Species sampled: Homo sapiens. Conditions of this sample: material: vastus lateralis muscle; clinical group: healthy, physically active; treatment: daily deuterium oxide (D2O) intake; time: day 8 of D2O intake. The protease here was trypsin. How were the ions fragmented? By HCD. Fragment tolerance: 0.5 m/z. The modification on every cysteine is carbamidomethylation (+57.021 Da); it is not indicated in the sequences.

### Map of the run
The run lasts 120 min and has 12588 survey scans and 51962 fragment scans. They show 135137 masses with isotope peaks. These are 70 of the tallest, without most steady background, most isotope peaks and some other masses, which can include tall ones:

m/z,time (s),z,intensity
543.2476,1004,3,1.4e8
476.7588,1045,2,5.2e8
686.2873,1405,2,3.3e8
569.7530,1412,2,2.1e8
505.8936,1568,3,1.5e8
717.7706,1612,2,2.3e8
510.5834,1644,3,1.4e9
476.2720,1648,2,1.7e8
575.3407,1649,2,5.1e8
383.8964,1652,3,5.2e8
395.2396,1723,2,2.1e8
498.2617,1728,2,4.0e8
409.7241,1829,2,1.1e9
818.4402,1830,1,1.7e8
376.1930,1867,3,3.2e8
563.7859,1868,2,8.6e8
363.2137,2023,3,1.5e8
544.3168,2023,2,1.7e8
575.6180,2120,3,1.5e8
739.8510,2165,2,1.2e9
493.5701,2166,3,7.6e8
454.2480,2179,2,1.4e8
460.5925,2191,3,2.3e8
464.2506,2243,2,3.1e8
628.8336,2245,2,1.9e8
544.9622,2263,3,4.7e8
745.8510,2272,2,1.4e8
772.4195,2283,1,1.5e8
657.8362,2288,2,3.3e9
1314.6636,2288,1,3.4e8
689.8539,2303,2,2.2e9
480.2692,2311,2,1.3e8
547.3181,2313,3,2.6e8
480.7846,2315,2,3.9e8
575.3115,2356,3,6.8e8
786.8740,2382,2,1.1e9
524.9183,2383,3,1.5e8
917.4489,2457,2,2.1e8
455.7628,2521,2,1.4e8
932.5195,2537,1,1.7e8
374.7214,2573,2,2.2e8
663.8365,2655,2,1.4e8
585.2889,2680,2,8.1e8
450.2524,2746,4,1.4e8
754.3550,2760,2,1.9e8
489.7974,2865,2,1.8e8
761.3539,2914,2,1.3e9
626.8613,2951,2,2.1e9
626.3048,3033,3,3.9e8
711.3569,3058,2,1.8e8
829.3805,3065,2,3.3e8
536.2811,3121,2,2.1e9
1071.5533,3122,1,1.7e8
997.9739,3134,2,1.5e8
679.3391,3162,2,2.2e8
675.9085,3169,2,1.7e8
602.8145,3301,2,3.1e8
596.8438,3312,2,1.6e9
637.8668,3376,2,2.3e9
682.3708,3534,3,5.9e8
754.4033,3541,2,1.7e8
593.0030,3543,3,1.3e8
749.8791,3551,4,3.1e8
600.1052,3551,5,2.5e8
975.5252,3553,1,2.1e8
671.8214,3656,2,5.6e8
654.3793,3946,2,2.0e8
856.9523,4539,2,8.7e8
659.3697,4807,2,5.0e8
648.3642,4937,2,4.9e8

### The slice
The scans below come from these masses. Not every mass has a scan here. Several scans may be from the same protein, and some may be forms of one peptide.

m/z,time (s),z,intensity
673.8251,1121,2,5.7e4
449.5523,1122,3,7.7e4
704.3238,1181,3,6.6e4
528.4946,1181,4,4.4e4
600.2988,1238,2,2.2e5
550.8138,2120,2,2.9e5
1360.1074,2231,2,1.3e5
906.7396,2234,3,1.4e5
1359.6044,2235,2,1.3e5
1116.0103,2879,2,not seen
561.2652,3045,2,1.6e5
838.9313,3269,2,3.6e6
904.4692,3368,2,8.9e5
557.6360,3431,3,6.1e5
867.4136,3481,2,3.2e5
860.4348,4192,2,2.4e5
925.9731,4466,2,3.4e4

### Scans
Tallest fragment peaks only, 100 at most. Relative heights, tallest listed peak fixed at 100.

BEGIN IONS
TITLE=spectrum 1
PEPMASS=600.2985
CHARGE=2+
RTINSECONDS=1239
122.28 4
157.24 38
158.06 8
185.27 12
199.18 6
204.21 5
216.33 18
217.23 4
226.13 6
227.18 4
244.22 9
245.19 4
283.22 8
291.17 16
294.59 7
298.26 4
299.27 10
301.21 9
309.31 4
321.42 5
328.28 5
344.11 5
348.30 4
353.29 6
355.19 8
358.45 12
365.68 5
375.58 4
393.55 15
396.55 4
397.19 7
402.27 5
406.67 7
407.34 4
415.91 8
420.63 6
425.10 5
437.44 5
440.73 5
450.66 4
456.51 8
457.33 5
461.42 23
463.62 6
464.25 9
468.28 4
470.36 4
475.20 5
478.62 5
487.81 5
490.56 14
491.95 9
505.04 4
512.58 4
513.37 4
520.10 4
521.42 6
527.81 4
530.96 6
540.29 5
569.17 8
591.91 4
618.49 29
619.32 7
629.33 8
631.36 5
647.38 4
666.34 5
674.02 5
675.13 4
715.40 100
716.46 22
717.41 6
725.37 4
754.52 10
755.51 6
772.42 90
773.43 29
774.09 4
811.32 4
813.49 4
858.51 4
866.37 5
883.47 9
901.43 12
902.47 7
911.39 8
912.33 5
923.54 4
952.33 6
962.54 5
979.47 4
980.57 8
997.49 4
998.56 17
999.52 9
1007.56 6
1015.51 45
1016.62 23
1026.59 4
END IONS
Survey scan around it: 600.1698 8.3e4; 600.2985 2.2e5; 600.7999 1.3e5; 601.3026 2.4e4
Labelled peaks: [(204.21, "y2 +GK"), (291.17, "y3 +S"), (521.42, "y5 +TE"), (618.49, "y6 +P"), (715.40, "y7 +P"), (358.45, "y7++"), (772.42, "y8 +G"), (901.43, "y9 +E"), (1015.51, "y10 +N"), (185.27, "b2 +AI"), (299.27, "b3 +N"), (402.27, "y4-H2O"), (883.47, "y9-H2O"), (997.49, "y10-H2O"), (998.56, "y10-NH3"), (468.28, "b5-NH3"), (979.47, "b10-NH3"), (157.24, "a2"), (619.32, "y6 M+1"), (716.46, "y7 M+1"), (773.43, "y8 M+1"), (902.47, "y9 M+1"), (999.52, "y10-NH3 M+1"), (1016.62, "y10 M+1")]
Proposed sequence: AINEGPPTESGK
Assignment confidence: almost certain
Protein: Smoothelin-like protein 1 (SMTNL1, A8MU46)

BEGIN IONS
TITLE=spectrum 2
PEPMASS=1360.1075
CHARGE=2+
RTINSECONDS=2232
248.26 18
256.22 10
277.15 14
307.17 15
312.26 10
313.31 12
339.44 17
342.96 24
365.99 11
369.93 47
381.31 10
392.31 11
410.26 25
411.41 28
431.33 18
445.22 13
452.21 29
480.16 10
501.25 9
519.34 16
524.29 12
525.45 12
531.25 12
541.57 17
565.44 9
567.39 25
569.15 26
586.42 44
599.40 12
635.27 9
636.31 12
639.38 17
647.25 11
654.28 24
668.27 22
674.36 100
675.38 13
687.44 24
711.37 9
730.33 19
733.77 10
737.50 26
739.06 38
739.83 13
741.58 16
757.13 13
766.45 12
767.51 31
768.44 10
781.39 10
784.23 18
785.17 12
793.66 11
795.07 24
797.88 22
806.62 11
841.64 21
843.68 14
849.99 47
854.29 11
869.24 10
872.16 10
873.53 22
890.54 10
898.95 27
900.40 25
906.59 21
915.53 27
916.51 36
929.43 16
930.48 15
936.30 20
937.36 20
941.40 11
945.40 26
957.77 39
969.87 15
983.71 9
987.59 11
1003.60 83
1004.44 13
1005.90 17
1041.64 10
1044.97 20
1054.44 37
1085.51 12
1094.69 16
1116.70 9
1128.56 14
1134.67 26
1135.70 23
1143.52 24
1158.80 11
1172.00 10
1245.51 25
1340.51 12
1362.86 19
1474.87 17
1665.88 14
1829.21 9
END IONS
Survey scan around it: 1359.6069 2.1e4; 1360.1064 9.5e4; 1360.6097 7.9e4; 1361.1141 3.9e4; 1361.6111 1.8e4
Labelled peaks: [(248.26, "y2 +TK"), (674.36, "y6"), (916.51, "y10"), (1003.60, "y11 +S"), (1134.67, "y12 +M"), (1474.87, "y15 +NPE"), (445.22, "b4"), (890.54, "b9"), (987.59, "b10 +P"), (312.26, "b3-H2O"), (675.38, "y6 M+1"), (1004.44, "y11 M+1"), (1135.70, "y12 M+1")]
Proposed sequence: LSEDGTTVSPAADNPEMSGGGAPAEETK picked at isotope +1
Assignment confidence: highly likely
Protein: Smoothelin-like protein 1 (SMTNL1, A8MU46)

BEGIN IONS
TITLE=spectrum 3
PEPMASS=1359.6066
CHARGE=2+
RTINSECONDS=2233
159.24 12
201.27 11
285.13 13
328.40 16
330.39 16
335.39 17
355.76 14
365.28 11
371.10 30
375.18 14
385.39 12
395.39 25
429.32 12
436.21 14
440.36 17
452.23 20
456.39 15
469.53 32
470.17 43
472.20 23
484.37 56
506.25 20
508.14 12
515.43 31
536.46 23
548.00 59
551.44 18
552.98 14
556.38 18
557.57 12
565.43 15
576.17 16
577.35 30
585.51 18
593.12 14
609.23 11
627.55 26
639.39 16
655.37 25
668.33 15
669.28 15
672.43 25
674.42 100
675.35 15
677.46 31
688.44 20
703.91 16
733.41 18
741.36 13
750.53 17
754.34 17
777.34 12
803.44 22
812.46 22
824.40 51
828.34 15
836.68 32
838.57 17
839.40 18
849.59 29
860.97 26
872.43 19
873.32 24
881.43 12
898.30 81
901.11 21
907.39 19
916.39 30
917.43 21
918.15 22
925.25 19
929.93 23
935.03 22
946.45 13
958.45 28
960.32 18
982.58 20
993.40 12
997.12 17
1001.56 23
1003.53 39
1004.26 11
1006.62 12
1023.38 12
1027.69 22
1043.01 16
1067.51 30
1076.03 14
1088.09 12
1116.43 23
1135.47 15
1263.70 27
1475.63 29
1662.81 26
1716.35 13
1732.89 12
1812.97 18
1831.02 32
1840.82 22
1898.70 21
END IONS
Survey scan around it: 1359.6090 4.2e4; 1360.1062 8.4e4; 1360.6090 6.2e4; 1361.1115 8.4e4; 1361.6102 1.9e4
Labelled peaks: [(506.25, "y4"), (577.35, "y5 +A"), (674.42, "y6 +P"), (916.39, "y10"), (1003.53, "y11 +S"), (1263.70, "y13 +EM"), (958.45, "y20++"), (201.27, "b2 +LS"), (803.44, "b8"), (484.37, "b5-H2O"), (872.43, "b9-H2O"), (675.35, "y6 M+1"), (917.43, "y10 M+1")]
Proposed sequence: LSEDGTTVSPAADNPEMSGGGAPAEETK
Assignment confidence: highly likely
Protein: Smoothelin-like protein 1 (SMTNL1, A8MU46)

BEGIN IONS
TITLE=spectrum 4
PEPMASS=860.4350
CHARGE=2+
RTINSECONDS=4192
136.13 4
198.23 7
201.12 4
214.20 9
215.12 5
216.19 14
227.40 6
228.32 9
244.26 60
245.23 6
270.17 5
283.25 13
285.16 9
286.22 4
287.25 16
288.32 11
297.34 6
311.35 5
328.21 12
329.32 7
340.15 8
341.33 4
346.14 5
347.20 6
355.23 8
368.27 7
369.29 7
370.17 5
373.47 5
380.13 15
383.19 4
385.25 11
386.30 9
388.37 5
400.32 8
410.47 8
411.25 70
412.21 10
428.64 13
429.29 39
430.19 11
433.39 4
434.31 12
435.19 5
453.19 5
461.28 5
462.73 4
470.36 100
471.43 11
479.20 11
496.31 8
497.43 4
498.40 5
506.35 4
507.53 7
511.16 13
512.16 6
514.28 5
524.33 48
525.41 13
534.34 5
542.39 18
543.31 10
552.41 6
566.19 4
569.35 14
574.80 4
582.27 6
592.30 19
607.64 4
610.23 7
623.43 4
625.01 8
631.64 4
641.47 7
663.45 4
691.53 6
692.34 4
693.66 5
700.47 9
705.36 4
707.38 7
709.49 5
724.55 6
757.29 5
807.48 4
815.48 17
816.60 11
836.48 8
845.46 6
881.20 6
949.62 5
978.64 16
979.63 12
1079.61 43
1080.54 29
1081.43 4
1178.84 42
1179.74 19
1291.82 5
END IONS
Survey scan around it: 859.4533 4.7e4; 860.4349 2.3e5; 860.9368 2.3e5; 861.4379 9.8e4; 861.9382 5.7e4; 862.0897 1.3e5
Labelled peaks: [(244.26, "y2 +PK"), (470.36, "y4 +PE"), (569.35, "y5 +V"), (700.47, "y6 +M"), (815.48, "y7 +D"), (978.64, "y8 +Y"), (1079.61, "y9 +T"), (1178.84, "y10 +V"), (1291.82, "y11 +L"), (214.20, "b2 +(carb)-GI"), (328.21, "b3 +N"), (429.29, "b4 +T"), (542.39, "b5 +L"), (641.47, "b6 +V"), (355.23, "y3-H2O"), (552.41, "y5-NH3"), (311.35, "b3-NH3"), (411.25, "b4-H2O"), (524.33, "b5-H2O"), (623.43, "b6-H2O"), (724.55, "b7-H2O"), (136.13, "imm. Y"), (430.19, "b4 M+1"), (471.43, "y4 M+1"), (816.60, "y7 M+1"), (979.63, "y8 M+1"), (1080.54, "y9 M+1"), (1179.74, "y10 M+1")]
Proposed sequence: (carb)-GINTLVTYDMVPEPK
Assignment confidence: highly likely
Protein: Cytochrome c oxidase subunit 5A, mitochondrial (COX5A, P20674)

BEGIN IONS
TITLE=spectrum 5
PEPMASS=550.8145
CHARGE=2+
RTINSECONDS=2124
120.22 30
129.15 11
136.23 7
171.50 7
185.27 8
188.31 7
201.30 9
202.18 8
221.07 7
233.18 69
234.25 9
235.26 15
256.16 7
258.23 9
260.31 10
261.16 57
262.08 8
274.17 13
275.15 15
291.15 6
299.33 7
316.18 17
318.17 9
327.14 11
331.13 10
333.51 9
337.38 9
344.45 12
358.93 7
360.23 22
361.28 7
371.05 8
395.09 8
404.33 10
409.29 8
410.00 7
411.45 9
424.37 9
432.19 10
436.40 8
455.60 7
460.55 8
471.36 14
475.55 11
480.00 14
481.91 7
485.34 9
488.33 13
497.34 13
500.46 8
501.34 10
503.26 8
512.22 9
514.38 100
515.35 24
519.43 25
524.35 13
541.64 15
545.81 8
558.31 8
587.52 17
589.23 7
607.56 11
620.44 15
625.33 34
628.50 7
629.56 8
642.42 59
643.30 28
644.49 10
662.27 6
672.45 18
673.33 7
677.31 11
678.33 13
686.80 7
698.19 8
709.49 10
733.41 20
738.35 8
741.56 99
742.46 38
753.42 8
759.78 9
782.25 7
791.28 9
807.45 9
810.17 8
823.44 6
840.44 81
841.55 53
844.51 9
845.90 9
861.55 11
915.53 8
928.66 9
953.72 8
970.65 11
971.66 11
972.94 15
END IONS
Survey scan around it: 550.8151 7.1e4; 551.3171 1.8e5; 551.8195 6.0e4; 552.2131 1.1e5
Labelled peaks: [(514.38, "y4"), (642.42, "y5 +Q"), (741.56, "y6 +V"), (840.44, "y7 +V"), (953.72, "y8 +L"), (261.16, "b2 +FL"), (360.23, "b3 +V"), (587.52, "b5 +VQ"), (823.44, "y7-NH3"), (233.18, "a2"), (361.28, "b3 M+1"), (515.35, "y4 M+1"), (643.30, "y5 M+1"), (742.46, "y6 M+1"), (841.55, "y7 M+1")]
Proposed sequence: FLVVQPQNR
Assignment confidence: almost certain
Protein: Phosphorylase b kinase gamma catalytic chain, skeletal muscle/heart isoform (PHKG1, Q16816)

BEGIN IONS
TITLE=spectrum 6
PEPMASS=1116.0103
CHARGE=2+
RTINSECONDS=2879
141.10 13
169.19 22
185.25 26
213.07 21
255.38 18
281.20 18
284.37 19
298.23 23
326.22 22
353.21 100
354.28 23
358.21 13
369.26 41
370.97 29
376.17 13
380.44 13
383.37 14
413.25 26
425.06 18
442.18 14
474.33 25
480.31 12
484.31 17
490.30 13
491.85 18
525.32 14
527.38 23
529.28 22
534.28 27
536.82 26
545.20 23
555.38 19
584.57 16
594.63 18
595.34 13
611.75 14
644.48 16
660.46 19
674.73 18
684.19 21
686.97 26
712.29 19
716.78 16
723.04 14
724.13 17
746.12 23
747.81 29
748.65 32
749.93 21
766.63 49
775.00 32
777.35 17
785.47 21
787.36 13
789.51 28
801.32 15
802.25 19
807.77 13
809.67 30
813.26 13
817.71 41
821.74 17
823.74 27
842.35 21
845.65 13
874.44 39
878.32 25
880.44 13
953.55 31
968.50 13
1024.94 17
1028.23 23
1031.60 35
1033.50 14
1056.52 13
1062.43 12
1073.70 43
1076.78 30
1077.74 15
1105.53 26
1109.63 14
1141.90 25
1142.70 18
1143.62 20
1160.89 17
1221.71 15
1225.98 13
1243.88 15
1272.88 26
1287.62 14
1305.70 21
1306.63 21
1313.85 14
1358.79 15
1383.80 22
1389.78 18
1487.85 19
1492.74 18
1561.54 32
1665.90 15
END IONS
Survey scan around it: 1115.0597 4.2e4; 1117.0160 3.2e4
Labelled peaks: [(490.30, "y4"), (660.46, "y6 +GL"), (845.65, "y8 +AN"), (1031.60, "y10 +GE"), (1272.88, "y12 +LQ"), (874.44, "y17++"), (169.19, "b2 +AP"), (369.26, "b4 +AE"), (484.31, "b5 +D"), (358.21, "y3-NH3"), (1383.80, "y13-H2O"), (141.10, "a2"), (644.48, "a7")]
Proposed sequence: APAEDGMSAELQGEANGLDEVK
Assignment confidence: highly likely
Protein: Smoothelin-like protein 1 (SMTNL1, A8MU46)

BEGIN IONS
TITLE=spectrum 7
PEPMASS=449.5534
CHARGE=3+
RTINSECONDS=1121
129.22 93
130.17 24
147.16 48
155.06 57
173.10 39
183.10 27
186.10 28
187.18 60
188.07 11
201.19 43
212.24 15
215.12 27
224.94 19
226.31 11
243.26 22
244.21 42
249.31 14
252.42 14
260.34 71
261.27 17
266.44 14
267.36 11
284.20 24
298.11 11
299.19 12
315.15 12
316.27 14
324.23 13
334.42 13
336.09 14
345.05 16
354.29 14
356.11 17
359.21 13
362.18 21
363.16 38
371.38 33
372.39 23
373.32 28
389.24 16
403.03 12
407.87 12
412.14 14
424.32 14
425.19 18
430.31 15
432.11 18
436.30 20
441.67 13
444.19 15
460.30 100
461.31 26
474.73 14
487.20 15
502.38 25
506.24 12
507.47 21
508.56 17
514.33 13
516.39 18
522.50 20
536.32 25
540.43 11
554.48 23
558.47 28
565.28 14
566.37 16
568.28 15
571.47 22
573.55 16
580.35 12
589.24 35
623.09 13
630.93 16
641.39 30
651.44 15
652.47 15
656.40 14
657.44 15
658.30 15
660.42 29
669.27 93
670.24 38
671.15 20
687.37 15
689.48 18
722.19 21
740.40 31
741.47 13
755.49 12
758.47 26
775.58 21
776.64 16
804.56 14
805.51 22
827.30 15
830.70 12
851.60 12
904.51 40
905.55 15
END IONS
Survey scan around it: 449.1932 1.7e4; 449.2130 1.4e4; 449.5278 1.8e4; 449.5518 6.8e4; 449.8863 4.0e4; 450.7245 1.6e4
Labelled peaks: [(147.16, "y1 +K"), (260.34, "y2 +L"), (389.24, "y3 +E"), (460.30, "y4 +A"), (589.24, "y5 +E"), (660.42, "y6 +A"), (904.51, "y8 +ED"), (201.19, "b2 +EA"), (315.15, "b4 +GG"), (687.37, "b7 +KED"), (129.22, "y1-H2O"), (243.26, "y2-NH3"), (183.10, "b2-H2O"), (740.40, "b8-H2O"), (173.10, "a2"), (758.47, "b8 or y7-NH3"), (461.31, "y4 M+1"), (741.47, "b8-H2O M+1"), (905.55, "y8 M+1")]
Proposed sequence: EAGGKEDAEAELK
Assignment confidence: almost certain
Protein: Smoothelin-like protein 1 (SMTNL1, A8MU46)

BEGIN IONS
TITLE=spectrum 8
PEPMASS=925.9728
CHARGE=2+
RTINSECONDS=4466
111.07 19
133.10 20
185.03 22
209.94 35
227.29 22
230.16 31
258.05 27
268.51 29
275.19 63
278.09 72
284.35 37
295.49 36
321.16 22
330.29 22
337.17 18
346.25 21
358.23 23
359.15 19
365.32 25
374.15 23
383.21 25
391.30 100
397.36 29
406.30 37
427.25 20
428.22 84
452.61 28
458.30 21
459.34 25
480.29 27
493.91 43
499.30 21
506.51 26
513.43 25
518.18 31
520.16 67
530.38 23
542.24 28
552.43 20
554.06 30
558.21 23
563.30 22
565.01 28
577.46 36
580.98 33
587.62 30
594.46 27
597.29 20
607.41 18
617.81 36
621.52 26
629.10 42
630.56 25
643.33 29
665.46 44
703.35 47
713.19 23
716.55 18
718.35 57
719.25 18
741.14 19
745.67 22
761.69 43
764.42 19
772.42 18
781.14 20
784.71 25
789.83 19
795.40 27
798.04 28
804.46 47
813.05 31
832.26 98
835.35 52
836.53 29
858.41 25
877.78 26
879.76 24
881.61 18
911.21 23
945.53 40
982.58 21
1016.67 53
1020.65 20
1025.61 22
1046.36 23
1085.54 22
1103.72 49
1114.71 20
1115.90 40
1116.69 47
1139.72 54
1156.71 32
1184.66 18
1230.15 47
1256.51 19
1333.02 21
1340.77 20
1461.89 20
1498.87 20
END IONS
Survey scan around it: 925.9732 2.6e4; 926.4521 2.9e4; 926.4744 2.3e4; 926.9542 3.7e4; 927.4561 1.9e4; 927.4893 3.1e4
Labelled peaks: [(275.19, "y2 +QK"), (374.15, "y3 +V"), (832.26, "y7"), (945.53, "y8 +I"), (1016.67, "y9 +A"), (1115.90, "y10 +V"), (278.09, "b2 +(carb)-AY"), (391.30, "b3 +L"), (520.16, "b4 +E"), (607.41, "b5 +S"), (835.35, "b7 +EV"), (718.35, "b6-H2O"), (719.25, "b6-H2O M+1"), (836.53, "b7 M+1")]
Proposed sequence: (carb)-AYLESEVAISEELVQK
Assignment confidence: highly likely
Protein: Reticulon-4 (RTN4, Q9NQC3)

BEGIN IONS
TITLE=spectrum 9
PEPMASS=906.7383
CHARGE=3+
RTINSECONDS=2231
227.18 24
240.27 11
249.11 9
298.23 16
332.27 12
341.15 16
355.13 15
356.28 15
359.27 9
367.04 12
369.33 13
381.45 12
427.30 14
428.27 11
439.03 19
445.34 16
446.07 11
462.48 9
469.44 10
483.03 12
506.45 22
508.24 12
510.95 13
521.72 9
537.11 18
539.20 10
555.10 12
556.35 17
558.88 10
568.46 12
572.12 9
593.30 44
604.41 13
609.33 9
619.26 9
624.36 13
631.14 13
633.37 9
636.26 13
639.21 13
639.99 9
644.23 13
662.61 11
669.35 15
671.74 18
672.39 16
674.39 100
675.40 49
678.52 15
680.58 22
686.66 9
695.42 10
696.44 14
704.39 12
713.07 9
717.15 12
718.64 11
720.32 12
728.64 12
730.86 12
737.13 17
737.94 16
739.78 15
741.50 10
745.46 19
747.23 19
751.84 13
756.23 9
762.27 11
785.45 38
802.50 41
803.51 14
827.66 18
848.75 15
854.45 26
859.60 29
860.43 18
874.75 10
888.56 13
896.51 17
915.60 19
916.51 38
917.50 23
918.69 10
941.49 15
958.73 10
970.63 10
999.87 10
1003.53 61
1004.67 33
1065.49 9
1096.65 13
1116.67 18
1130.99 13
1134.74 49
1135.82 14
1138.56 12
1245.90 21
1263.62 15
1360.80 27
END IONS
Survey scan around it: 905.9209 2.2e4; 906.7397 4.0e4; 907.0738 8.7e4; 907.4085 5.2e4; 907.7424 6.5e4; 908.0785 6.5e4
The same neutral mass as scan 3, in a different charge state and at about the same time. Recurring here: scan 3's y4, y6, y10, y11, y13 and y20++.
Labelled peaks: [(506.45, "y4"), (674.39, "y6 +PA"), (745.46, "y7 +A"), (802.50, "y8 +G"), (859.60, "y9 +G"), (916.51, "y10 +G"), (1003.53, "y11 +S"), (1134.74, "y12 +M"), (1263.62, "y13 +E"), (958.73, "y20++"), (445.34, "b4"), (704.39, "b7 +GTT"), (728.64, "b15++"), (359.27, "y3-H2O"), (427.30, "b4-H2O"), (785.45, "b8-H2O or y8-NH3"), (675.40, "y6 M+1"), (860.43, "y9 M+1"), (917.50, "y10 M+1"), (1004.67, "y11 M+1"), (1135.82, "y12 M+1")]
Proposed sequence: LSEDGTTVSPAADNPEMSGGGAPAEETK
Assignment confidence: almost certain
Protein: Smoothelin-like protein 1 (SMTNL1, A8MU46)

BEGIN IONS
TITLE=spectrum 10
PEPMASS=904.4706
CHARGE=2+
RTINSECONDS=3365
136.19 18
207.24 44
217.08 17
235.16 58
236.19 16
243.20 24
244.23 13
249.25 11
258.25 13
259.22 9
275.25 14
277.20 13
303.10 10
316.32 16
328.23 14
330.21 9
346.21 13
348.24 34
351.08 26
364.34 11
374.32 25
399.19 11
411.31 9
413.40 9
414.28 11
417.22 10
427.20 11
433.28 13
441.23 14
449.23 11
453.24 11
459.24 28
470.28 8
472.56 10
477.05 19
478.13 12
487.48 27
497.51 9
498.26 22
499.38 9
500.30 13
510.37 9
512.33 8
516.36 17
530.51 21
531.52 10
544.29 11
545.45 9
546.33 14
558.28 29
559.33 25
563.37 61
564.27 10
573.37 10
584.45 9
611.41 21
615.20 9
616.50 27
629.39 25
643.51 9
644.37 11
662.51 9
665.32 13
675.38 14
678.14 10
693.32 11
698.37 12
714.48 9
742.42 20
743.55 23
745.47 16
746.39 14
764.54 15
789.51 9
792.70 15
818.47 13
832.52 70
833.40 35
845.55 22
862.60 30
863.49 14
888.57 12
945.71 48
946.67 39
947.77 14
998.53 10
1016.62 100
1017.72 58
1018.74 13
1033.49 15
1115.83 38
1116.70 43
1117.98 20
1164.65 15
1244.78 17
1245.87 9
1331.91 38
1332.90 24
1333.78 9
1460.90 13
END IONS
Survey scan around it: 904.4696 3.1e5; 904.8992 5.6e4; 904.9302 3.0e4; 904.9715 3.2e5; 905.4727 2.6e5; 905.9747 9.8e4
Relative to scan 8, the neutral mass is about 43.00 Da lighter. The peaks in common include that scan's y2, y3, y7, y8, y9 and y10. Shifted by that mass: scan 8's b2 to 235.16, b3 to 348.24.
Labelled peaks: [(275.25, "y2 +QK"), (374.32, "y3 +V"), (487.48, "y4 +L"), (616.50, "y5 +E"), (745.47, "y6 +E"), (832.52, "y7 +S"), (945.71, "y8 +I"), (1016.62, "y9 +A"), (1115.83, "y10 +V"), (1244.78, "y11 +E"), (1331.91, "y12 +S"), (1460.90, "y13 +E"), (235.16, "b2 +AY"), (348.24, "b3 +L"), (693.32, "b6 +ESE"), (258.25, "y2-NH3"), (217.08, "b2-H2O"), (330.21, "b3-H2O"), (459.24, "b4-H2O"), (546.33, "b5-H2O"), (675.38, "b6-H2O"), (845.55, "b8-H2O"), (207.24, "a2"), (665.32, "a6"), (764.54, "a7"), (136.19, "imm. Y"), (833.40, "y7 M+1"), (1017.72, "y9 M+1"), (1245.87, "y11 M+1"), (1332.90, "y12 M+1")]
Proposed sequence: AYLESEVAISEELVQK
Assignment confidence: almost certain
Protein: Reticulon-4 (RTN4, Q9NQC3)

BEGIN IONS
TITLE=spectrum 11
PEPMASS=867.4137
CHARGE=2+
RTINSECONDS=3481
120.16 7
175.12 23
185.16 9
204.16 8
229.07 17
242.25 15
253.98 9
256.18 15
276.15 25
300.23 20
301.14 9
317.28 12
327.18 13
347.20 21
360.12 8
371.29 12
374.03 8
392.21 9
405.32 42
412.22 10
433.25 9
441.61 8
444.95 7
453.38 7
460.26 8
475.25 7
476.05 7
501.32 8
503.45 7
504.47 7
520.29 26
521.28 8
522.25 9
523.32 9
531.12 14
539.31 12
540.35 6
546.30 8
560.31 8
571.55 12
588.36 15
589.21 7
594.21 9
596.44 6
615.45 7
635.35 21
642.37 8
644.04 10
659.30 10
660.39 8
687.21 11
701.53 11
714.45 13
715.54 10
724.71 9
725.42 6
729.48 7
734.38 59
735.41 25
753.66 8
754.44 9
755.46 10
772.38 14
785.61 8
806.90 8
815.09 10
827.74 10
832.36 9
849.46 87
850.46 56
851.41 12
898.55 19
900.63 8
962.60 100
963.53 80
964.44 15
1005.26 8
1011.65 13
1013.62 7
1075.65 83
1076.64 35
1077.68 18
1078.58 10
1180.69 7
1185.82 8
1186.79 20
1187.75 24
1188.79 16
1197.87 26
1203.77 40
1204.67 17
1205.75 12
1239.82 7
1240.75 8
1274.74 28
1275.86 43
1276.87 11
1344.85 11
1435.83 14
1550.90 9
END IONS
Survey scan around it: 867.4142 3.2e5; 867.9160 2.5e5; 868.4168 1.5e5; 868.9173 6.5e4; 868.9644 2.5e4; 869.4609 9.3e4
Labelled peaks: [(175.12, "y1 +R"), (405.32, "y3 +MV"), (520.29, "y4 +D"), (635.35, "y5 +D"), (734.38, "y6 +V"), (849.46, "y7 +D"), (962.60, "y8 +L"), (1075.65, "y9 +L"), (1203.77, "y10 +Q"), (1274.74, "y11 +A"), (185.16, "b2 +LA"), (300.23, "b3 +D"), (460.26, "b4 +C"), (659.30, "b6 +AQ"), (772.38, "b7 +L"), (256.18, "y2-H2O"), (642.37, "b6-NH3"), (754.44, "b7-H2O"), (755.46, "b7-NH3"), (521.28, "y4 M+1"), (735.41, "y6 M+1"), (850.46, "y7 M+1"), (1076.64, "y9 M+1"), (1204.67, "y10 M+1")]
Proposed sequence: LADCAQLLDVDDMVR
Assignment confidence: almost certain
Protein: Smoothelin-like protein 1 (SMTNL1, A8MU46)

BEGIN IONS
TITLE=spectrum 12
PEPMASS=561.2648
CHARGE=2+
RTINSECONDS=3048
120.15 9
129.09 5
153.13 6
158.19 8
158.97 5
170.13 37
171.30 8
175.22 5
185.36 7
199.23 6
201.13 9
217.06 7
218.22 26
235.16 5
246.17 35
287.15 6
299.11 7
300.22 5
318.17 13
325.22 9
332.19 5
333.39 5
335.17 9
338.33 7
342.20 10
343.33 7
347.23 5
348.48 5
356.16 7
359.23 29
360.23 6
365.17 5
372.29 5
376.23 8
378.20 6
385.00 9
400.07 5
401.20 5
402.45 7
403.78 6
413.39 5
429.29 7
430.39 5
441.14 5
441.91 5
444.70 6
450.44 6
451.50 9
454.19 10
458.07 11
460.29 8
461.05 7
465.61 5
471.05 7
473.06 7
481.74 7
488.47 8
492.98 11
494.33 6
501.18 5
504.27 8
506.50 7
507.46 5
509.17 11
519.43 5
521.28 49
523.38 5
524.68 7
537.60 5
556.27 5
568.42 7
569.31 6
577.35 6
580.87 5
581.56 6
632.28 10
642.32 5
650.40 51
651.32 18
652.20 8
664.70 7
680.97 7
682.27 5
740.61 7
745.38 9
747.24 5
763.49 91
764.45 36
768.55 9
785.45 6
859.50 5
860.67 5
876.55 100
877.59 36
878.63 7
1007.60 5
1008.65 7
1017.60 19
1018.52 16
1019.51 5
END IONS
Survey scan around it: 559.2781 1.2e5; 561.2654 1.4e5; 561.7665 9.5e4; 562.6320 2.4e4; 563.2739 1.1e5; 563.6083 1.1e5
Labelled peaks: [(175.22, "y1 +R"), (335.17, "y2 +C"), (521.28, "y3 +W"), (650.40, "y4 +E"), (763.49, "y5 +L"), (876.55, "y6 +L"), (1007.60, "y7 +M"), (246.17, "b2 +NM"), (359.23, "b3 +L"), (158.19, "y1-NH3"), (318.17, "y2-NH3"), (632.28, "y4-H2O"), (745.38, "y5-H2O"), (859.50, "y6-NH3"), (342.20, "b3-NH3"), (218.22, "a2"), (504.27, "y3-NH3 or y7++"), (360.23, "b3 M+1"), (651.32, "y4 M+1"), (764.45, "y5 M+1"), (877.59, "y6 M+1")]
Proposed sequence: NMLLEWCR
Assignment confidence: almost certain
Protein: Smoothelin-like protein 1 (SMTNL1, A8MU46)

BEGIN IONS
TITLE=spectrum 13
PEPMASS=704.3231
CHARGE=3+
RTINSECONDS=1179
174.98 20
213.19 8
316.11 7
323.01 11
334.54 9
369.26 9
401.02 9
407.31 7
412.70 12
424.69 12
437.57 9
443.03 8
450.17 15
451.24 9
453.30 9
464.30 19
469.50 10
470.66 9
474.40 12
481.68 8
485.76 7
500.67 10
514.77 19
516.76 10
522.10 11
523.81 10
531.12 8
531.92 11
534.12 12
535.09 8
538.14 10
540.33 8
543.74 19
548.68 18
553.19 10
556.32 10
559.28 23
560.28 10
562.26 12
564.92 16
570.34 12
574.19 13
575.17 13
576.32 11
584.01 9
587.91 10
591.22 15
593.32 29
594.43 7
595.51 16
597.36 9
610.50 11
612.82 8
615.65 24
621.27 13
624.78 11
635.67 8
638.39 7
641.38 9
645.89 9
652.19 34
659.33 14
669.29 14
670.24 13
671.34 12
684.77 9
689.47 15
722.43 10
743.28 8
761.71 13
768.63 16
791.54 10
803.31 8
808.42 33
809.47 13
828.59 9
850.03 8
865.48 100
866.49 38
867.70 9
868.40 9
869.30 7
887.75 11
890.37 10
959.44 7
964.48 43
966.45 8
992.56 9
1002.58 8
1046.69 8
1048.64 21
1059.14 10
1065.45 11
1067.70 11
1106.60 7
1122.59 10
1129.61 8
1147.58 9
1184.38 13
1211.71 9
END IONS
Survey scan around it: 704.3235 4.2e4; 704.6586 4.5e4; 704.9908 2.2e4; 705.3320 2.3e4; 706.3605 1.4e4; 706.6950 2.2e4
Labelled peaks: [(464.30, "y4"), (593.32, "y5 +E"), (808.42, "y7 +SQ"), (865.48, "y8 +G"), (964.48, "y9 +V"), (1065.45, "y10 +T"), (584.01, "y11++ +T"), (559.28, "b5"), (1046.69, "b9"), (523.81, "b9++"), (1147.58, "b10 +T"), (652.19, "b12++ +VG"), (316.11, "y3-NH3"), (560.28, "b5 M+1"), (594.43, "y5 M+1"), (809.47, "y7 M+1"), (866.49, "y8 M+1")]
Proposed sequence: KEDGEKEETTVGSQEMTGR
Assignment confidence: almost certain
Protein: Smoothelin-like protein 1 (SMTNL1, A8MU46)

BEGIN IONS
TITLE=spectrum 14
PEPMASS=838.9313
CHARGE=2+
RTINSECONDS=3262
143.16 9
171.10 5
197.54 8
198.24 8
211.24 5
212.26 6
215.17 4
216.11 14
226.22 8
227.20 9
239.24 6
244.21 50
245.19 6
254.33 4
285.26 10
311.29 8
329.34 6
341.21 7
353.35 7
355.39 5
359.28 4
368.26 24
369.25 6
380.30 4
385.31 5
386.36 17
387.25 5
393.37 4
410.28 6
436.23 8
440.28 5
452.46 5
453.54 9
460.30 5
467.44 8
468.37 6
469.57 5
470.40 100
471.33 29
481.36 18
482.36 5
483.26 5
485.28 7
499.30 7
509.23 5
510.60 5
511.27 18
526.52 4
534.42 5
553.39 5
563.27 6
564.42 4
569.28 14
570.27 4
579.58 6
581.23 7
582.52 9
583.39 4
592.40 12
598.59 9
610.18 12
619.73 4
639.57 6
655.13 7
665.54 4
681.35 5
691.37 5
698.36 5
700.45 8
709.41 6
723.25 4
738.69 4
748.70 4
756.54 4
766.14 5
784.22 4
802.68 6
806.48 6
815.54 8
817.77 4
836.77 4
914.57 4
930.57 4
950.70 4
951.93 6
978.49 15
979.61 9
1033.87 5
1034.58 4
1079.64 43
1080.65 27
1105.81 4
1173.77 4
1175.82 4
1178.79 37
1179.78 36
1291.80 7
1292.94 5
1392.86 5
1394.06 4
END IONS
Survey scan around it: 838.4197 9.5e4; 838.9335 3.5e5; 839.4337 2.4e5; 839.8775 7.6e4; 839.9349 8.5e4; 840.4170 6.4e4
Compared with scan 4, the neutral mass is about 43.01 Da lighter. Recurring here: scan 4's y4, y5, y6, y7, y8, y9, y10 and y11. Shifted by that mass: scan 4's b2 to 171.10, b3 to 285.26, b4 to 386.36, b5 to 499.30, b6 to 598.59.
Labelled peaks: [(244.21, "y2 +PK"), (470.40, "y4 +PE"), (569.28, "y5 +V"), (700.45, "y6 +M"), (815.54, "y7 +D"), (978.49, "y8 +Y"), (1079.64, "y9 +T"), (1178.79, "y10 +V"), (1291.80, "y11 +L"), (1392.86, "y12 +T"), (171.10, "b2 +GI"), (285.26, "b3 +N"), (386.36, "b4 +T"), (499.30, "b5 +L"), (598.59, "b6 +V"), (226.22, "y2-H2O"), (227.20, "y2-NH3"), (355.39, "y3-H2O"), (368.26, "b4-H2O"), (481.36, "b5-H2O"), (143.16, "a2"), (387.25, "b4 M+1"), (570.27, "y5 M+1"), (979.61, "y8 M+1"), (1080.65, "y9 M+1"), (1292.94, "y11 M+1"), (1394.06, "y12 M+1")]
Proposed sequence: GINTLVTYDMVPEPK
Assignment confidence: almost certain
Protein: Cytochrome c oxidase subunit 5A, mitochondrial (COX5A, P20674)

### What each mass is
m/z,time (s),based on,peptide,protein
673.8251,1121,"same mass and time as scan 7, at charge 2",EAGGKEDAEAELK,SMTNL1
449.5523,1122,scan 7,EAGGKEDAEAELK,SMTNL1
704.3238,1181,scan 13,KEDGEKEETTVGSQEMTGR,SMTNL1
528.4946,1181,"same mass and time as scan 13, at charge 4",KEDGEKEETTVGSQEMTGR,SMTNL1
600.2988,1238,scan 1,AINEGPPTESGK,SMTNL1
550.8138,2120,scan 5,FLVVQPQNR,PHKG1
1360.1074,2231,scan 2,LSEDGTTVSPAADNPEMSGGGAPAEETK picked at isotope +1,SMTNL1
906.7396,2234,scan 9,LSEDGTTVSPAADNPEMSGGGAPAEETK,SMTNL1
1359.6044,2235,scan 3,LSEDGTTVSPAADNPEMSGGGAPAEETK,SMTNL1
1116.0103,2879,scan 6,APAEDGMSAELQGEANGLDEVK,SMTNL1
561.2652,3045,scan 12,NMLLEWCR,SMTNL1
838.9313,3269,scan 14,GINTLVTYDMVPEPK,COX5A
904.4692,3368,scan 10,AYLESEVAISEELVQK,RTN4
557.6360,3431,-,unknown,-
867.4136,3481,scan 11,LADCAQLLDVDDMVR,SMTNL1
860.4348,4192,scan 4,(carb)-GINTLVTYDMVPEPK,COX5A
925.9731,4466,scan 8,(carb)-AYLESEVAISEELVQK,RTN4

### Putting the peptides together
- Scans 1, 2, 3, 6, 7, 9, 11, 12 and 13: 7 peptides of Smoothelin-like protein 1 (SMTNL1, A8MU46). These scans cover residues 8-35, 41-52, 56-77, 83-114, 382-389 and 449-463 of its 494 residues.